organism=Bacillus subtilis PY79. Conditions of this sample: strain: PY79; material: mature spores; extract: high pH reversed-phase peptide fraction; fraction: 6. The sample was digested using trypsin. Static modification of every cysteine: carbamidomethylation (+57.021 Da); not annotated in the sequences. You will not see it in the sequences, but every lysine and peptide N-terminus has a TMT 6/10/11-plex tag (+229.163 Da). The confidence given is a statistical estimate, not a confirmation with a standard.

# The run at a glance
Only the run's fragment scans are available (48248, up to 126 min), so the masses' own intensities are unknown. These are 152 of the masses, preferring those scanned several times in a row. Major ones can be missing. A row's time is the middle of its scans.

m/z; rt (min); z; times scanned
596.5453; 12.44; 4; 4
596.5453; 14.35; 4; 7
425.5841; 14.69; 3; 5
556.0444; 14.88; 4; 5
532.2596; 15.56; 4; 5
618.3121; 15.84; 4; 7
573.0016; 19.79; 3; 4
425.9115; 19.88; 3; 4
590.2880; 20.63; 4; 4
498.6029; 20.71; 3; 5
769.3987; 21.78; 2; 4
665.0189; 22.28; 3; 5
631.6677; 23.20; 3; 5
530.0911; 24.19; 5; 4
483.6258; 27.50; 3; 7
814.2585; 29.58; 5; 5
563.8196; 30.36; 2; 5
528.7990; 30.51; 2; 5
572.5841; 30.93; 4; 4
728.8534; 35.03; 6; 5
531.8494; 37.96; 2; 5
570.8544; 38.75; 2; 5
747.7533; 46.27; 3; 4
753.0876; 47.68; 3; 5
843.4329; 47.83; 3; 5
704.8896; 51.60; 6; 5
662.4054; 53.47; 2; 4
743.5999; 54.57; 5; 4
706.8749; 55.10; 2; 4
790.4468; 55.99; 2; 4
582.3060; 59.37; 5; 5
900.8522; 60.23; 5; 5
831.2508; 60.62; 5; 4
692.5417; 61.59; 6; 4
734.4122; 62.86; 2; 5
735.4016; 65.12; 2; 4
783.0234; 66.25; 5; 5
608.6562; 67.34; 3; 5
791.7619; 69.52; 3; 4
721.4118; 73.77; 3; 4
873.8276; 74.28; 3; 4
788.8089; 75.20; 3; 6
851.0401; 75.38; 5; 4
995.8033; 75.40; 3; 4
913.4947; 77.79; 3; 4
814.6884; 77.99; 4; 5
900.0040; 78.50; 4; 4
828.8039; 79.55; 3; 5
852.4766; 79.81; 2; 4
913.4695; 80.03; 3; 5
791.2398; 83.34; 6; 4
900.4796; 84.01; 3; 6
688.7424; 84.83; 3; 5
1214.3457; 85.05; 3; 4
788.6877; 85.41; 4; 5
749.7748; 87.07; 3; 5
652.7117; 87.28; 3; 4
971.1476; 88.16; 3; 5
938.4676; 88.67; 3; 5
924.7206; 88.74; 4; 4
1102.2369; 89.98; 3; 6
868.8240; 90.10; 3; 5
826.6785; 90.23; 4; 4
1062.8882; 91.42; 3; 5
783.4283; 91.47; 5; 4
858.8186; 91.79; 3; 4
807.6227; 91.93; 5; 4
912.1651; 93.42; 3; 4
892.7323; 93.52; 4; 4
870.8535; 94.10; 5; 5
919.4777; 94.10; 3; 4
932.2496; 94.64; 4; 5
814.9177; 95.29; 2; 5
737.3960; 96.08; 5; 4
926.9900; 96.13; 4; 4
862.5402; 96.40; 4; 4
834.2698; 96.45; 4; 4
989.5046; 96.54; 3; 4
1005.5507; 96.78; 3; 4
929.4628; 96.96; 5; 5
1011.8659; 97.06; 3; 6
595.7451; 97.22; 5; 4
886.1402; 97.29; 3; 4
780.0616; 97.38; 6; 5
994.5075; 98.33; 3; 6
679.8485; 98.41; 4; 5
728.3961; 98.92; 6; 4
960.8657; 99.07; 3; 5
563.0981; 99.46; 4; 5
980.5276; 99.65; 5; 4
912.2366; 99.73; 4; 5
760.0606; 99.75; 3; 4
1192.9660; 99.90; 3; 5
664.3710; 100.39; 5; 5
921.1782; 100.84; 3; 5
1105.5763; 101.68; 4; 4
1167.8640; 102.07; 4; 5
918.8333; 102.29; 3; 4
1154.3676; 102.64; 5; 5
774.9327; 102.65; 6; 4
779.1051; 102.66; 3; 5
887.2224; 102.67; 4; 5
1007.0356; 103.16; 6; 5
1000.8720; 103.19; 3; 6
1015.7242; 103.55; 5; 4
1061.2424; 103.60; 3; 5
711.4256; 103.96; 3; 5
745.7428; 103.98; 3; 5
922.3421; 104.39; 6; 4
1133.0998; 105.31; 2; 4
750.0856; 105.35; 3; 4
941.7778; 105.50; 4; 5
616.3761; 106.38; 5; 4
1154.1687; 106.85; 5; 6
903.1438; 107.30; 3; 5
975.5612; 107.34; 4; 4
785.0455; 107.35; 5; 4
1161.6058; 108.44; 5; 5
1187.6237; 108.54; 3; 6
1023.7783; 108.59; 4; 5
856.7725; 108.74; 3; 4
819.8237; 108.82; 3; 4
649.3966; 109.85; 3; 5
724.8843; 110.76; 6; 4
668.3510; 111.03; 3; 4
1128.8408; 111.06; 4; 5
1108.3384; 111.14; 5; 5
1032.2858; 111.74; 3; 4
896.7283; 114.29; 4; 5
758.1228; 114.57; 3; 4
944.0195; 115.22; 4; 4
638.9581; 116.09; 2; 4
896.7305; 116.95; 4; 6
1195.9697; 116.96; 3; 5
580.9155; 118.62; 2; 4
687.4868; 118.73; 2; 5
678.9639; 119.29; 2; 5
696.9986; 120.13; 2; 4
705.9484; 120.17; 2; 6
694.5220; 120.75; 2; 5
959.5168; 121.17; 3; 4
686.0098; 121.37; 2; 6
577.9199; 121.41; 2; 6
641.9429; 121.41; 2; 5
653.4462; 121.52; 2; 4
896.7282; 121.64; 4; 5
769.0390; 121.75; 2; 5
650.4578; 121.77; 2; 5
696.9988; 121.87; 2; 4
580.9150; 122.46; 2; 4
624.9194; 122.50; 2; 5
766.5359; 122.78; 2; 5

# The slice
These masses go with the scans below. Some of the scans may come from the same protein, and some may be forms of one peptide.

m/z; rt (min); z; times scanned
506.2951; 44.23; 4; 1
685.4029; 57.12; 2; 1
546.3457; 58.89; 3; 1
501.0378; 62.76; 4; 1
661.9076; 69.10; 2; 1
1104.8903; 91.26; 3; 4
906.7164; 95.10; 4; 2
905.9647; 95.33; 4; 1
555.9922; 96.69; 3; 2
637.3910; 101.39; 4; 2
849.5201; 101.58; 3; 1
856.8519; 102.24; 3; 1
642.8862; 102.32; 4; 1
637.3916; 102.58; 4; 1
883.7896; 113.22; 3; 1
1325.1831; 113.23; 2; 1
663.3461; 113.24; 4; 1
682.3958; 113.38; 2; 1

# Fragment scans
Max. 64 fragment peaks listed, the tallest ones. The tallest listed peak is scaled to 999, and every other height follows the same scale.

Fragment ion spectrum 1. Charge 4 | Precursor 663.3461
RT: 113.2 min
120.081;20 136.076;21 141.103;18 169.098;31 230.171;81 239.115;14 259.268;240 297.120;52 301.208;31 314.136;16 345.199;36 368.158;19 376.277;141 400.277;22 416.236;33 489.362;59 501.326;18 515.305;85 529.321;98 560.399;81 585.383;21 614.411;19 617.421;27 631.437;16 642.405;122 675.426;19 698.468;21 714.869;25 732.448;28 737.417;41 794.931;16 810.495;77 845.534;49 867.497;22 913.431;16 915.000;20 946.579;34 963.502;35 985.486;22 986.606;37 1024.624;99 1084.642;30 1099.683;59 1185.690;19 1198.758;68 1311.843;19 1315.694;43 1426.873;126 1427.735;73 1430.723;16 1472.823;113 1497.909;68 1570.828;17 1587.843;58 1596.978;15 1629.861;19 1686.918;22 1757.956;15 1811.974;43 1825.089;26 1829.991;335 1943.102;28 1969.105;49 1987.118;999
Ion assignments: none made
Top candidate: no reliable match

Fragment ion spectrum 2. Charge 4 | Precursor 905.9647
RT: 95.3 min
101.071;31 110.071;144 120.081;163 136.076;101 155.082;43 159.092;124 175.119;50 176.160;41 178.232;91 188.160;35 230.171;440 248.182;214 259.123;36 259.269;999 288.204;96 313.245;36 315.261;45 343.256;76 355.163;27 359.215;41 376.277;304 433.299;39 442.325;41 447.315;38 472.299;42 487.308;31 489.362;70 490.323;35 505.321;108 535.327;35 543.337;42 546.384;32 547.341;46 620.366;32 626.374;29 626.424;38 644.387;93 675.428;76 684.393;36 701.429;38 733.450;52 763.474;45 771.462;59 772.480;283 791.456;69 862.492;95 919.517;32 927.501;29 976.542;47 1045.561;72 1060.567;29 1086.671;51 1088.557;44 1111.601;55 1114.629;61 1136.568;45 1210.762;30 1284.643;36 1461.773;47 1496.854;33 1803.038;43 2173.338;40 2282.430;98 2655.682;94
Ion assignments: [(230.171, "tag ion"), (376.277, "y1"), (772.480, "y5"), (120.081, "F immonium"), (159.092, "W immonium"), (505.321, "y2"), (862.492, "b6"), (644.387, "b4"), (675.428, "y4"), (791.456, "b5"), (976.542, "b8"), (1136.568, "b9"), (472.299, "b2"), (543.337, "b3"), (359.215, "b1"), (701.429, "int(M(+15.99)VKP)"), (919.517, "b7"), (487.308, "y2-H2O"), (101.071, "Q immonium"), (626.374, "b4-H2O"), (355.163, "int(EQP)")]
Top candidate: EIATFAGGCFWCM(+15.99)VKPFDEQPGIEK
Estimated confidence: 0.99
Other candidates: none

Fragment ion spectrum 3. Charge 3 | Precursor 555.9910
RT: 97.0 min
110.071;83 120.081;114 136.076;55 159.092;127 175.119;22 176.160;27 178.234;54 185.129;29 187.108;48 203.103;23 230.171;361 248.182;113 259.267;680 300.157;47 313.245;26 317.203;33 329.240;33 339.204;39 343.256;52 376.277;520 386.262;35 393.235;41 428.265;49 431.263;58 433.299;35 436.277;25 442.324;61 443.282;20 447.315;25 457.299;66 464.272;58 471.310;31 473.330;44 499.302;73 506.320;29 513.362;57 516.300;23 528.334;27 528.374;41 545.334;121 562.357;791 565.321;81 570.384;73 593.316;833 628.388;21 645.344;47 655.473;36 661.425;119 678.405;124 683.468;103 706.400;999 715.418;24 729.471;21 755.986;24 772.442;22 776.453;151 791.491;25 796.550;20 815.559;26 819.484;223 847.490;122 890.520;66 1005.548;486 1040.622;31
Ion assignments: [(706.400, "b4"), (593.316, "b3"), (562.357, "y2"), (376.277, "y1"), (1005.548, "b7"), (230.171, "tag ion"), (819.484, "b5"), (776.453, "y4"), (159.092, "W immonium"), (678.405, "a4"), (847.490, "y5"), (545.334, "y2-NH3"), (661.425, "y3"), (120.081, "F immonium"), (565.321, "a3"), (890.520, "b6"), (464.272, "b2"), (300.157, "int(IAD)"), (317.203, "b1"), (185.129, "int(IA)"), (436.277, "a2"), (791.491, "a5")]
Top candidate: SFEIIADVWK
Estimated confidence: 0.99
Other candidates: none

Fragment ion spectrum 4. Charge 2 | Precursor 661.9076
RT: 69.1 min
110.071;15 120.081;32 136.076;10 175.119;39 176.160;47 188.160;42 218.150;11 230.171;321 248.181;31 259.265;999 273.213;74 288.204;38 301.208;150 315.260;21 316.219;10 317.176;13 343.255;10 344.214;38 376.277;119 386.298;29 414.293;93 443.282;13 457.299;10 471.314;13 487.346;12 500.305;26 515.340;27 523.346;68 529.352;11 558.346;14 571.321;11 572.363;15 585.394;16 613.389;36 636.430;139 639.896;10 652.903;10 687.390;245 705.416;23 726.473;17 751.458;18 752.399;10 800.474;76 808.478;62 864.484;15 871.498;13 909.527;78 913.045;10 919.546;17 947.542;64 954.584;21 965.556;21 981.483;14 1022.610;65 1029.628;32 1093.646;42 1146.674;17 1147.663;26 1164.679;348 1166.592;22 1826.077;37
Ion assignments: [(230.171, "tag ion"), (687.390, "b5"), (636.430, "y3"), (376.277, "y1"), (414.293, "b2"), (909.527, "y6"), (800.474, "b6"), (523.346, "y2"), (947.542, "b7"), (120.081, "F immonium"), (386.298, "a2"), (515.340, "a3"), (315.260, "a1"), (919.546, "a7"), (652.903, "precursor-H2O 2+"), (343.255, "b1")]
Top candidate: LAESGIFK
Estimated confidence: 0.95
Other candidates: none
Probably mixed in: NVGILLDTKGPEIR (3+, m/z 661.74): y1 175.119, y2 288.204, b2 443.282, b3 500.305, y5 571.321, b4 613.389, b5 726.473, b7 954.584, y7 1029.628

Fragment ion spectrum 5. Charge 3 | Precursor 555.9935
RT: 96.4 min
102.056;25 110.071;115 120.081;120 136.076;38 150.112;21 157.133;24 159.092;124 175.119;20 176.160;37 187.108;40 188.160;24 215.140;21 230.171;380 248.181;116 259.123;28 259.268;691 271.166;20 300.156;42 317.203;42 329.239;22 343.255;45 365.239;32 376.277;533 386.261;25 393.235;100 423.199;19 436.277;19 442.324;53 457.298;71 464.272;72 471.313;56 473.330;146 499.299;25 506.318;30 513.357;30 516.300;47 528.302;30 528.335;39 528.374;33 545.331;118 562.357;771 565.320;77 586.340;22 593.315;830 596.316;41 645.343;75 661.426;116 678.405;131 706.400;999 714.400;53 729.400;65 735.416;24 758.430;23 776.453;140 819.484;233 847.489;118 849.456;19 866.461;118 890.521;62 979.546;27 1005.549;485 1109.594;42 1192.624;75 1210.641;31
The same precursor as scan 3. Recurring here: that scan's b5, b6, b7, y1, y2, y3, y4 and y5.
Ion assignments: [(706.400, "b4"), (593.315, "b3"), (562.357, "y2"), (376.277, "y1"), (1005.549, "b7"), (230.171, "tag ion"), (819.484, "b5"), (776.453, "y4"), (678.405, "a4"), (159.092, "W immonium"), (120.081, "F immonium"), (545.331, "y2-NH3"), (847.489, "y5"), (661.426, "y3"), (565.320, "a3"), (464.272, "b2"), (890.521, "b6"), (317.203, "b1"), (300.156, "int(IAD)"), (102.056, "E immonium"), (436.277, "a2")]
Top candidate: SFEIIADVWK
Estimated confidence: 0.99
Other candidates: none

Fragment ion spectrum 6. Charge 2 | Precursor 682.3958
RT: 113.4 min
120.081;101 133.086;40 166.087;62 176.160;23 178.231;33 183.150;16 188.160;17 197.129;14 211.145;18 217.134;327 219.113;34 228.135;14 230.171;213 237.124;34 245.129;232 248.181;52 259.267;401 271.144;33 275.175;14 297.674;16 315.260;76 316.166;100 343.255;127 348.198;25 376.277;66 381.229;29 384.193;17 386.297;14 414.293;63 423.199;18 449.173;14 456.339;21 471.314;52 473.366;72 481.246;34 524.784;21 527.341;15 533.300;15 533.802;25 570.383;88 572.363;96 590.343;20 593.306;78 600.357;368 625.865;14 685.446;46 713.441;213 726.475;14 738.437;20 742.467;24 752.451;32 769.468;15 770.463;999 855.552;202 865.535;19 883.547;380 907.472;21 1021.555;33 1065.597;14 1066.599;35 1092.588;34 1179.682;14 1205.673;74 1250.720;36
Ion assignments: [(770.463, "b6"), (883.547, "b7"), (600.357, "b4"), (217.134, "int(PF-CO)"), (245.129, "int(PF)"), (713.441, "b5"), (230.171, "tag ion"), (855.552, "a7"), (343.255, "b1"), (120.081, "F immonium"), (316.166, "int(PFA)"), (572.363, "a4"), (315.260, "a1"), (414.293, "b2"), (166.087, "y1"), (471.314, "b3"), (685.446, "a5"), (481.246, "y4"), (219.113, "y2-H2O"), (237.124, "y2"), (752.451, "b6-H2O"), (742.467, "a6"), (865.535, "b7-H2O"), (211.145, "int(LP)"), (384.193, "y3"), (183.150, "int(LP-CO)"), (386.297, "a2")]
Top candidate: LAGELGLPFAF
Estimated confidence: 0.99
Other candidates: none

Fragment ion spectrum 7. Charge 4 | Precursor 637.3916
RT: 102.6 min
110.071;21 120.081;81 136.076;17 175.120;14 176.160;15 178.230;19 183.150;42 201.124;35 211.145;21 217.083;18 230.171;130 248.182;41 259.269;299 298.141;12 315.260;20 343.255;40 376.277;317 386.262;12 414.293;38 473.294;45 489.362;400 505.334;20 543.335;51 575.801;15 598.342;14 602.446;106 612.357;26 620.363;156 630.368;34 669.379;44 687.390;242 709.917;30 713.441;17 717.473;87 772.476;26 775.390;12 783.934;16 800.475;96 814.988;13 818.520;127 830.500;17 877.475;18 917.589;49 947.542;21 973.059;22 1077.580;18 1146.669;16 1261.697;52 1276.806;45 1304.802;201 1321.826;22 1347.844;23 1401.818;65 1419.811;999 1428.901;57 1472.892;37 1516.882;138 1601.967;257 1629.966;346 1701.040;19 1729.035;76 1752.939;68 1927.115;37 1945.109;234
Compared with scan 4, this peptide measures about 1223.74 Da heavier. Shared peaks include scan 4's b1, b2, b5, b6, b7 and y1.
Ion assignments: [(489.362, "y2"), (1629.966, "b11"), (376.277, "y1"), (1601.967, "a11"), (687.390, "b5"), (1945.109, "b14"), (1304.802, "b8"), (620.363, "int(FKD)"), (1516.882, "b10"), (230.171, "tag ion"), (818.520, "y5"), (602.446, "y3"), (800.475, "b6"), (717.473, "y4"), (120.081, "F immonium"), (1729.035, "b12"), (1401.818, "b9-H2O"), (543.335, "b3"), (917.589, "y6"), (1276.806, "a8"), (473.294, "int(KD)"), (669.379, "b5-H2O"), (183.150, "int(PI-CO)"), (343.255, "b1"), (414.293, "b2"), (1927.115, "b14-H2O"), (201.124, "int(VT)"), (630.368, "b4"), (612.357, "b4-H2O"), (772.476, "a6"), (973.059, "b14 2+"), (211.145, "int(PI)"), (947.542, "b7"), (315.260, "a1"), (505.334, "int(FK)"), (1701.040, "a12"), (217.083, "int(ES)")]
Top candidate: LAESGIFKDPIVTDILK
Estimated confidence: 0.99
Other candidates: none

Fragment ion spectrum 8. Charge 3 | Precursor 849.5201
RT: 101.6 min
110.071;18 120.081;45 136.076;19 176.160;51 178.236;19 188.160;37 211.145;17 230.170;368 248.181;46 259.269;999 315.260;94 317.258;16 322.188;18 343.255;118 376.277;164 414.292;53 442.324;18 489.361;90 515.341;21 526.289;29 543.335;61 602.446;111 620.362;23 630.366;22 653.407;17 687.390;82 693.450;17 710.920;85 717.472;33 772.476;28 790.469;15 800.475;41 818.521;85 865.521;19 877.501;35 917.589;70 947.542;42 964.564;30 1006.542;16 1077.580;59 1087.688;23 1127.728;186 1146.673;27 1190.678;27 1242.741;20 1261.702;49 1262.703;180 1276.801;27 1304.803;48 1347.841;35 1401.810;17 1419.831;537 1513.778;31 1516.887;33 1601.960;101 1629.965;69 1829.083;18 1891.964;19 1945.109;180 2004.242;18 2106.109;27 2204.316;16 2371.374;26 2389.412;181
Same neutral mass as scan 7, in a different charge state. Recurring here: scan 7's b11, b14, y1, y2, y3, y4, y5 and y6.
Ion assignments: [(1419.831, "b9"), (230.170, "tag ion"), (1127.728, "y8"), (1945.109, "b14"), (376.277, "y1"), (343.255, "b1"), (602.446, "y3"), (315.260, "a1"), (489.361, "y2"), (818.521, "y5"), (687.390, "b5"), (917.589, "y6"), (1629.965, "b11"), (543.335, "b3"), (414.292, "b2"), (1304.803, "b8"), (120.081, "F immonium"), (947.542, "b7"), (800.475, "b6"), (717.472, "y4"), (1516.887, "b10"), (526.289, "int(PIVTD)"), (772.476, "a6"), (1276.801, "a8"), (620.362, "int(FKD)"), (630.366, "b4"), (515.341, "a3"), (211.145, "int(PI)"), (1401.810, "b9-H2O"), (2204.316, "y16")]
Top candidate: LAESGIFKDPIVTDILK
Estimated confidence: 0.99
Other candidates: none

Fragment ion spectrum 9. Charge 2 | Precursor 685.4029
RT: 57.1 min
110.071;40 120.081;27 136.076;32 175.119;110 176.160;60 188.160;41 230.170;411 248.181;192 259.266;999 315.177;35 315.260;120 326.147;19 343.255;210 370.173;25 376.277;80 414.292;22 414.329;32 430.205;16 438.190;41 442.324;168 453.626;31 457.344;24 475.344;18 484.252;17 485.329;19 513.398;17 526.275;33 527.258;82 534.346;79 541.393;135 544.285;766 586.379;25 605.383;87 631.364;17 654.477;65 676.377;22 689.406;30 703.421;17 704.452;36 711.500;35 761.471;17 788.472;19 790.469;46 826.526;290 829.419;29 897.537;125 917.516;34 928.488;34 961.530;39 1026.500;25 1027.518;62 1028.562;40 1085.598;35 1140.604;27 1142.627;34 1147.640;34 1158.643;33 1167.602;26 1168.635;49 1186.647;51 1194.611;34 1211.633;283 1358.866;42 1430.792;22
Ion assignments: [(544.285, "y5"), (230.170, "tag ion"), (826.526, "b6"), (343.255, "b1"), (442.324, "b2"), (541.393, "b3"), (315.260, "a1"), (175.119, "y1"), (527.258, "y5-NH3"), (654.477, "b4"), (711.500, "b5"), (928.488, "y9"), (526.275, "y5-H2O"), (414.329, "a2"), (829.419, "y8"), (370.173, "int(PSGQ)"), (513.398, "a3"), (430.205, "y4-NH3")]
Top candidate: LVVLGDPSGQR
Estimated confidence: 0.99
Other candidates: none
Probably mixed in: IAATFGPYSGR (2+, m/z 684.88): b2 414.292, b3 485.329, b4 586.379, b6 790.469, y10 1026.500

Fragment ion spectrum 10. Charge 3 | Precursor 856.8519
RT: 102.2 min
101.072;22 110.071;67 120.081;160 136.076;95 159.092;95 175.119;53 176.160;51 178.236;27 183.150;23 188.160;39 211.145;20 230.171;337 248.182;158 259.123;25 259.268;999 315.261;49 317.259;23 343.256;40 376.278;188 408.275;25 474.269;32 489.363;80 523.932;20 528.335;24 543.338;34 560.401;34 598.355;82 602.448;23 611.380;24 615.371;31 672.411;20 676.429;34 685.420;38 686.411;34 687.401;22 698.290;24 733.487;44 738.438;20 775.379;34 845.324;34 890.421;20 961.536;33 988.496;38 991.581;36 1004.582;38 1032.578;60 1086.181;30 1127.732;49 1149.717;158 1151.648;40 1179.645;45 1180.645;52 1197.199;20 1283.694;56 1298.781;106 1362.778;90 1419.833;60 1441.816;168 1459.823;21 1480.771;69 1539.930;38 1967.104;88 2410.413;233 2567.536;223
Ion assignments: [(230.171, "tag ion"), (376.278, "y1"), (1441.816, "b9"), (120.081, "F immonium"), (1967.104, "b14"), (489.363, "y2"), (315.261, "a1"), (1127.732, "y8"), (343.256, "b1"), (543.338, "b3"), (602.448, "y3")]
Top candidate: LAESGIFKDPIVTDILK with a sodium ion in place of a proton (+21.982 Da); the site is not settled
Estimated confidence: 0.40
Other candidates: none

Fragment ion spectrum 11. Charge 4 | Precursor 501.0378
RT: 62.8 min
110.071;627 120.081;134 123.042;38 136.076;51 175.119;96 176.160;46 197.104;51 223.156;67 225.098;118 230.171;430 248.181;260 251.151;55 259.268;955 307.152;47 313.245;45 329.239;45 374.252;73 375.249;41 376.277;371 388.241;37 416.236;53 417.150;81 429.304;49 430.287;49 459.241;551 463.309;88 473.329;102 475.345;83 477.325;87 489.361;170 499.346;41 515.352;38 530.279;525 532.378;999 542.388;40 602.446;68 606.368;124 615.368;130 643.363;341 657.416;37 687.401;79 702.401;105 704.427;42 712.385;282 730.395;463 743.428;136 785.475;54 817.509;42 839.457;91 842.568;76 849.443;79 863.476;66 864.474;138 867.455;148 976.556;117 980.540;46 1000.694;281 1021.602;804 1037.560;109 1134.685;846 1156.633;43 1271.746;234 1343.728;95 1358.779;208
Ion assignments: [(532.378, "y2"), (1134.685, "y8"), (1021.602, "y7"), (110.071, "H immonium"), (459.241, "b3"), (530.279, "b4"), (730.395, "b6"), (230.171, "tag ion"), (643.363, "b5"), (712.385, "b6-H2O"), (1271.746, "y9"), (1358.779, "y10"), (867.455, "b7"), (120.081, "F immonium"), (615.368, "a5"), (225.098, "int(SH)"), (1037.560, "b9"), (702.401, "a6"), (175.119, "y1"), (839.457, "a7"), (849.443, "b7-H2O"), (687.401, "y4-NH3"), (223.156, "int(HL-CO)"), (251.151, "int(HL)"), (197.104, "int(SH-CO)"), (980.540, "b8"), (817.509, "y5"), (704.427, "y4"), (515.352, "y2-NH3")]
Top candidate: GGN(+0.98)ALSHLGFLGDKR
Estimated confidence: 0.98
Other candidates: none

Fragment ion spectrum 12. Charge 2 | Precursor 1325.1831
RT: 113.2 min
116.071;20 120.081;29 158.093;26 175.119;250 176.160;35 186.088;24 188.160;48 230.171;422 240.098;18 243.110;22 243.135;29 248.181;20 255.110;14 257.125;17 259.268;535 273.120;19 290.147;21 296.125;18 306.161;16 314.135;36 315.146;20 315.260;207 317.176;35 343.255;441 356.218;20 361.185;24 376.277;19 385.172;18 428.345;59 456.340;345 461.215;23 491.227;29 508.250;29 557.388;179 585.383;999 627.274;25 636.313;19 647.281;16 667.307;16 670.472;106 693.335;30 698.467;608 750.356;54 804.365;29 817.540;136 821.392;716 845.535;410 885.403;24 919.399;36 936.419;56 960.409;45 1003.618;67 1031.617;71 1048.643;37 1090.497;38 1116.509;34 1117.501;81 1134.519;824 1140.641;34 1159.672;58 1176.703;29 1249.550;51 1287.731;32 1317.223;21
Ion assignments: [(585.383, "b3"), (1134.519, "y11"), (821.392, "y8"), (698.467, "b4"), (343.255, "b1"), (230.171, "tag ion"), (845.535, "b5"), (456.340, "b2"), (175.119, "y1"), (315.260, "a1"), (557.388, "a3"), (817.540, "a5"), (670.472, "a4"), (1117.501, "y11-NH3"), (1031.617, "b6"), (1003.618, "a6"), (428.345, "a2"), (1159.672, "b7"), (936.419, "y9"), (750.356, "y7"), (1249.550, "y12"), (919.399, "y9-NH3"), (314.135, "int(DPT)"), (1116.509, "y11-H2O"), (1287.731, "b8"), (693.335, "y6"), (243.135, "int(LE)"), (508.250, "y4"), (491.227, "y4-NH3"), (804.365, "y8-NH3"), (120.081, "F immonium"), (158.093, "y1-NH3"), (186.088, "int(GQ)"), (361.185, "y3"), (243.110, "int(GGQ)"), (290.147, "y2"), (315.146, "int(WQ)"), (356.218, "int(LEL)"), (636.313, "y5"), (273.120, "y2-NH3"), (385.172, "int(PTDA)"), (296.125, "int(DPT-H2O)"), (257.125, "int(QQ)")]
Top candidate: LLELFWQQIDPTDAGGQFADR
Estimated confidence: 0.99
Other candidates: none

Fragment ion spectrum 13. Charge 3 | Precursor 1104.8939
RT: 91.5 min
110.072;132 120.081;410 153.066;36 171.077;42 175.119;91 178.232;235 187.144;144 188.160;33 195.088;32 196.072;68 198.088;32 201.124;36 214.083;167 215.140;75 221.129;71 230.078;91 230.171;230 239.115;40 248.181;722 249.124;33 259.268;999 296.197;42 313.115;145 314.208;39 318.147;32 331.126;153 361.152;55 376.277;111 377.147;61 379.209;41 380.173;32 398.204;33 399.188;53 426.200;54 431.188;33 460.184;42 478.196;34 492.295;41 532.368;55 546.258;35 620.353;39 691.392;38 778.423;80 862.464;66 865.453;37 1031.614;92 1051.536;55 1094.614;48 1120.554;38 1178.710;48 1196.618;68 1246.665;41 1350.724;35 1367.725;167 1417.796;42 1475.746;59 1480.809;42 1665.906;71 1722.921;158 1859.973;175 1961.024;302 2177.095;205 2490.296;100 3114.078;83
Ion assignments: none made
Top candidate: unknown

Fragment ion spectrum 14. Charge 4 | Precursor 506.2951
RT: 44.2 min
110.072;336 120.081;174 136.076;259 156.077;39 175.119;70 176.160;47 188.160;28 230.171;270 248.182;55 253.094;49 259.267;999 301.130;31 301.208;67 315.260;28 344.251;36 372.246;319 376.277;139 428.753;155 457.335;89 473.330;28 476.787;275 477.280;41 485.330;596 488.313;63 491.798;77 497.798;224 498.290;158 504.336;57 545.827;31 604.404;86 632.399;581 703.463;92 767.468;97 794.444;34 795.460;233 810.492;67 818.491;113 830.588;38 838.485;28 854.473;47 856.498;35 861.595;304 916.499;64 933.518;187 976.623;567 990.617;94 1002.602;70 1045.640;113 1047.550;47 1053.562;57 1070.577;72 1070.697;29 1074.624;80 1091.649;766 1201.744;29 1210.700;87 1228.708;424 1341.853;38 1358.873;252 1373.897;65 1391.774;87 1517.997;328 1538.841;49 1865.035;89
Ion assignments: [(485.330, "b3"), (632.399, "b4"), (976.623, "y4"), (110.072, "H immonium"), (372.246, "b2"), (861.595, "y3"), (230.171, "tag ion"), (136.076, "Y immonium"), (795.460, "b5"), (120.081, "F immonium"), (376.277, "y1"), (767.468, "a5"), (457.335, "a3"), (1210.700, "y6-NH3"), (604.404, "a4"), (301.208, "b1"), (504.336, "y2"), (344.251, "a2")]
Top candidate: AAIFYHNDKQK
Estimated confidence: 0.90
Other candidates: none

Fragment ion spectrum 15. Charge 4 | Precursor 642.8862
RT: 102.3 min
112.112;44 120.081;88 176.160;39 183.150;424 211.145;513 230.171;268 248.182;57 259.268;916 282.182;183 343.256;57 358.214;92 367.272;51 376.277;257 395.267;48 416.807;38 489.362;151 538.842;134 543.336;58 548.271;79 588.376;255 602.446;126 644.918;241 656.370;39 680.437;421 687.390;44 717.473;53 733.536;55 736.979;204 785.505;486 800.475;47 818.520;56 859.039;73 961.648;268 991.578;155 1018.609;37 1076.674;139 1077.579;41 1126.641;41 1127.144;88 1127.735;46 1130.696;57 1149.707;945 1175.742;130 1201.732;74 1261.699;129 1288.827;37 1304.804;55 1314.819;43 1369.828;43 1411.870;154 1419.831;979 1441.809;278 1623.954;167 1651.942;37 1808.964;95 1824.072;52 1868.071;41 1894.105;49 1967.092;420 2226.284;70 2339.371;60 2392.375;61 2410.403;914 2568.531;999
Ion assignments: [(2568.531, "precursor"), (1967.092, "b14"), (1441.809, "b9"), (230.171, "tag ion"), (376.277, "y1"), (1623.954, "a11"), (489.362, "y2"), (602.446, "y3"), (120.081, "F immonium"), (2226.284, "y16"), (543.336, "b3"), (343.256, "b1"), (818.520, "y5"), (1304.804, "b8"), (717.473, "y4"), (800.475, "b6"), (1127.735, "y8"), (687.390, "b5"), (1651.942, "b11")]
Top candidate: LAESGIFKDPIVTDILK plus a sodium ion in place of a proton (+21.982 Da), site not determined
Estimated confidence: 0.40
Other candidates: none

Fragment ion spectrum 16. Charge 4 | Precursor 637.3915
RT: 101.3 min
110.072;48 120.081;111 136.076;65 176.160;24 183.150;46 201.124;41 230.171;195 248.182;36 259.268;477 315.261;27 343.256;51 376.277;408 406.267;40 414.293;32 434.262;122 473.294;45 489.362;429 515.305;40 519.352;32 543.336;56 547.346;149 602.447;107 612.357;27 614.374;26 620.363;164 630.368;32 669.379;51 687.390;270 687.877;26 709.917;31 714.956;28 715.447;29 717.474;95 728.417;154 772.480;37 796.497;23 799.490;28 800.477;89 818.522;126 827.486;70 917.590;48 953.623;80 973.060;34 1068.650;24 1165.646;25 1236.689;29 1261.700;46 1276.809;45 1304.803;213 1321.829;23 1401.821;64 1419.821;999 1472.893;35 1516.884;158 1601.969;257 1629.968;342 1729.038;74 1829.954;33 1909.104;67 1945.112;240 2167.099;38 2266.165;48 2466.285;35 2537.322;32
The same precursor as scan 7. Recurring here: scan 7's b14, b14 2+, y1, y2, y3, y4, y5 and y6.
Ion assignments: [(1419.821, "b9"), (489.362, "y2"), (376.277, "y1"), (1629.968, "b11"), (687.390, "b5"), (1601.969, "a11"), (1945.112, "b14"), (1304.803, "b8"), (230.171, "tag ion"), (620.363, "int(FKD)"), (1516.884, "b10"), (818.522, "y5"), (120.081, "F immonium"), (602.447, "y3"), (717.474, "y4"), (800.477, "b6"), (1729.038, "b12"), (1401.821, "b9-H2O"), (543.336, "b3"), (669.379, "b5-H2O"), (343.256, "b1"), (917.590, "y6"), (473.294, "int(KD)"), (1276.809, "a8"), (201.124, "int(VT)"), (772.480, "a6"), (973.060, "b14 2+"), (630.368, "b4"), (414.293, "b2"), (315.261, "a1"), (612.357, "b4-H2O")]
Top candidate: LAESGIFKDPIVTDILK
Estimated confidence: 0.99
Other candidates: none

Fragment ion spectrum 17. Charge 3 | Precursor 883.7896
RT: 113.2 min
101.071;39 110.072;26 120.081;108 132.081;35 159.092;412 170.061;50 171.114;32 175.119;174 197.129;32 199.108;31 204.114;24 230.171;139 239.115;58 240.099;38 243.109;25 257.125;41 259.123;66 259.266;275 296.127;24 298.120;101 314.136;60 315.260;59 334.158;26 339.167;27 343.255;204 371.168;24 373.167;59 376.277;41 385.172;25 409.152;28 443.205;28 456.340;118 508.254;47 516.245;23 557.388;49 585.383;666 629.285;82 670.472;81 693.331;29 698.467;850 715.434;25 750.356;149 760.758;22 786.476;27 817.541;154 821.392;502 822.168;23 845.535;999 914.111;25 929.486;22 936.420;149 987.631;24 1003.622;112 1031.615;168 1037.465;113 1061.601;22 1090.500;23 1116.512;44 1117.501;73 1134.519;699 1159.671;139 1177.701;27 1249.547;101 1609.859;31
Same neutral mass as scan 12, at another charge and at about the same time. The peaks in common include scan 12's y1, y4, y6, y7, y8, y9, y11 and y12.
Ion assignments: [(845.535, "b5"), (698.467, "b4"), (1134.519, "y11"), (585.383, "b3"), (821.392, "y8"), (159.092, "W immonium"), (343.255, "b1"), (175.119, "y1"), (1031.615, "b6"), (817.541, "a5"), (750.356, "y7"), (936.420, "y9"), (1159.671, "b7"), (230.171, "tag ion"), (456.340, "b2"), (1037.465, "y10"), (1003.622, "a6"), (120.081, "F immonium"), (1249.547, "y12"), (670.472, "a4"), (1117.501, "y11-NH3"), (314.136, "int(DPT)"), (315.260, "a1"), (557.388, "a3"), (508.254, "y4"), (1116.512, "y11-H2O"), (257.125, "int(QQ)"), (101.071, "Q immonium"), (171.114, "int(PT-CO)"), (199.108, "int(PT)"), (693.331, "y6"), (443.205, "int(WQQ)"), (334.158, "int(FW)"), (243.109, "int(GGQ)"), (385.172, "int(PTDA)"), (296.127, "int(DPT-H2O)")]
Top candidate: LLELFWQQIDPTDAGGQFADR
Estimated confidence: 0.99
Other candidates: none

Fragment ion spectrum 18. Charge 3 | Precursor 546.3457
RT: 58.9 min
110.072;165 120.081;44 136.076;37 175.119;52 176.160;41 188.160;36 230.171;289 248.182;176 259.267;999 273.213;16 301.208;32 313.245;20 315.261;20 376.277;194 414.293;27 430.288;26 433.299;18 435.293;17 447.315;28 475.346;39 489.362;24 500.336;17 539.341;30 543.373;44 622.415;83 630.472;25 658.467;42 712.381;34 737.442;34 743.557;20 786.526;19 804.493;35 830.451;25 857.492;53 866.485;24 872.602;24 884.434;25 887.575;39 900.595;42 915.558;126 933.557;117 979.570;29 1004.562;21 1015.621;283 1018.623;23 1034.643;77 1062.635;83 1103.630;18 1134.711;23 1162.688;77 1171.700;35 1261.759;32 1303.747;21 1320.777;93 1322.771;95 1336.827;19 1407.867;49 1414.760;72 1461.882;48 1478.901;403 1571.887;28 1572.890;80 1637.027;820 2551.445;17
Ion assignments: [(1637.027, "precursor"), (230.171, "tag ion"), (1015.621, "b5"), (376.277, "y1"), (622.415, "y3"), (1162.688, "b6"), (120.081, "F immonium"), (900.595, "b4"), (658.467, "b2"), (475.346, "y2"), (737.442, "y4"), (1261.759, "b7"), (301.208, "b1"), (979.570, "y6"), (630.472, "a2"), (872.602, "a4"), (866.485, "y5"), (743.557, "a3"), (1336.827, "y7"), (273.213, "a1")]
Top candidate: AKLEDFVK
Estimated confidence: 0.99
Other candidates: none

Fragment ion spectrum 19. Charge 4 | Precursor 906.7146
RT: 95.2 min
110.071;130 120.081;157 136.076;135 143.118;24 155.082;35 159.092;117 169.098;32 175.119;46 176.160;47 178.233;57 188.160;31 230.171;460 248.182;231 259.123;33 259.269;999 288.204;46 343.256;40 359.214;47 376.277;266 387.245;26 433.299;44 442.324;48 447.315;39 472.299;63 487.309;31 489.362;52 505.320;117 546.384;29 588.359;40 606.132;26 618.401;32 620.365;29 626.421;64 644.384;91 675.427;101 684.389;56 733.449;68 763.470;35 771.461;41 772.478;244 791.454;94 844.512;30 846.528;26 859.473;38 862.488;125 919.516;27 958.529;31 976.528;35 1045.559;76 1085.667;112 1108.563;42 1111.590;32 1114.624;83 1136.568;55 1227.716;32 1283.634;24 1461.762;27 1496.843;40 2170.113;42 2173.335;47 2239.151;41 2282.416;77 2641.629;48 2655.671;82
Ion assignments: [(230.171, "tag ion"), (376.277, "y1"), (772.478, "y5"), (120.081, "F immonium"), (862.488, "b6"), (505.320, "y2"), (159.092, "W immonium"), (675.427, "y4"), (791.454, "b5"), (644.384, "b4"), (472.299, "b2"), (1136.568, "b9"), (359.214, "b1"), (1108.563, "a9"), (976.528, "b8"), (618.401, "y3"), (487.309, "y2-H2O"), (958.529, "b8-H2O"), (919.516, "b7"), (1283.634, "b10")]
Top candidate: EIATFAGGCFWCM(+15.99)VKPFDEQPGIEK isolated at M+3
Estimated confidence: 0.85
Other candidates: EIATFAGGCFW(+15.99)CMVKPFDEQPGIEK isolated at M+3 (0.10)

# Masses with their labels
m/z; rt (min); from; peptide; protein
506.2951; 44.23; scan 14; AAIFYHNDKQK; msrA
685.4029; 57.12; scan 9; LVVLGDPSGQR; mprF
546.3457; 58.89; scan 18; AKLEDFVK; yvbT
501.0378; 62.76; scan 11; GGN(+0.98)ALSHLGFLGDKR; mprF
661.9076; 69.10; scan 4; LAESGIFK; msrA
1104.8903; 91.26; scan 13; not assigned; -
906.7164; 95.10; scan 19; EIATFAGGCFWCM(+15.99)VKPFDEQPGIEK isolated at M+3 (site uncertain); msrA
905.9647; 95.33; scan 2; EIATFAGGCFWCM(+15.99)VKPFDEQPGIEK; msrA
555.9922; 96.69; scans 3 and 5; SFEIIADVWK; yvbT
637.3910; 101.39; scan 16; LAESGIFKDPIVTDILK; msrA
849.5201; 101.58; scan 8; LAESGIFKDPIVTDILK; msrA
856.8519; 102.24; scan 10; LAESGIFKDPIVTDILK plus a sodium ion in place of a proton (+21.982 Da), site not determined (only a guess); msrA, if the peptide is right
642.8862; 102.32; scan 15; LAESGIFKDPIVTDILK and a sodium ion in place of a proton (+21.982 Da), position not fixed by the fragments (only a guess); msrA, if the peptide is right
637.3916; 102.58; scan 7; LAESGIFKDPIVTDILK; msrA
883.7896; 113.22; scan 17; LLELFWQQIDPTDAGGQFADR; msrA
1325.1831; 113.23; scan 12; LLELFWQQIDPTDAGGQFADR; msrA
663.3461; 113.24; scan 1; not assigned; -
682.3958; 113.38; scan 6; LAGELGLPFAF; yvbT

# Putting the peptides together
- Scans 2, 4, 7, 8, 12, 14, 16, 17 and 19: 5 peptides of Peptide methionine sulfoxide reductase MsrA (msrA, P54154). These scans cover residues 6-30, 73-93, 99-109 and 119-135 of its 177 residues. Scans 10 and 15 may belong here too.
- Scans 3, 5, 6 and 18: 3 peptides of Uncharacterized protein YvbT (yvbT, O32254). These scans cover residues 182-192, 296-303 and 325-334 of its 336 residues.
- Scans 9 and 11: 2 peptides of Phosphatidylglycerol lysyltransferase (mprF, C0H3X7). These scans cover residues 545-559 and 579-589 of its 856 residues.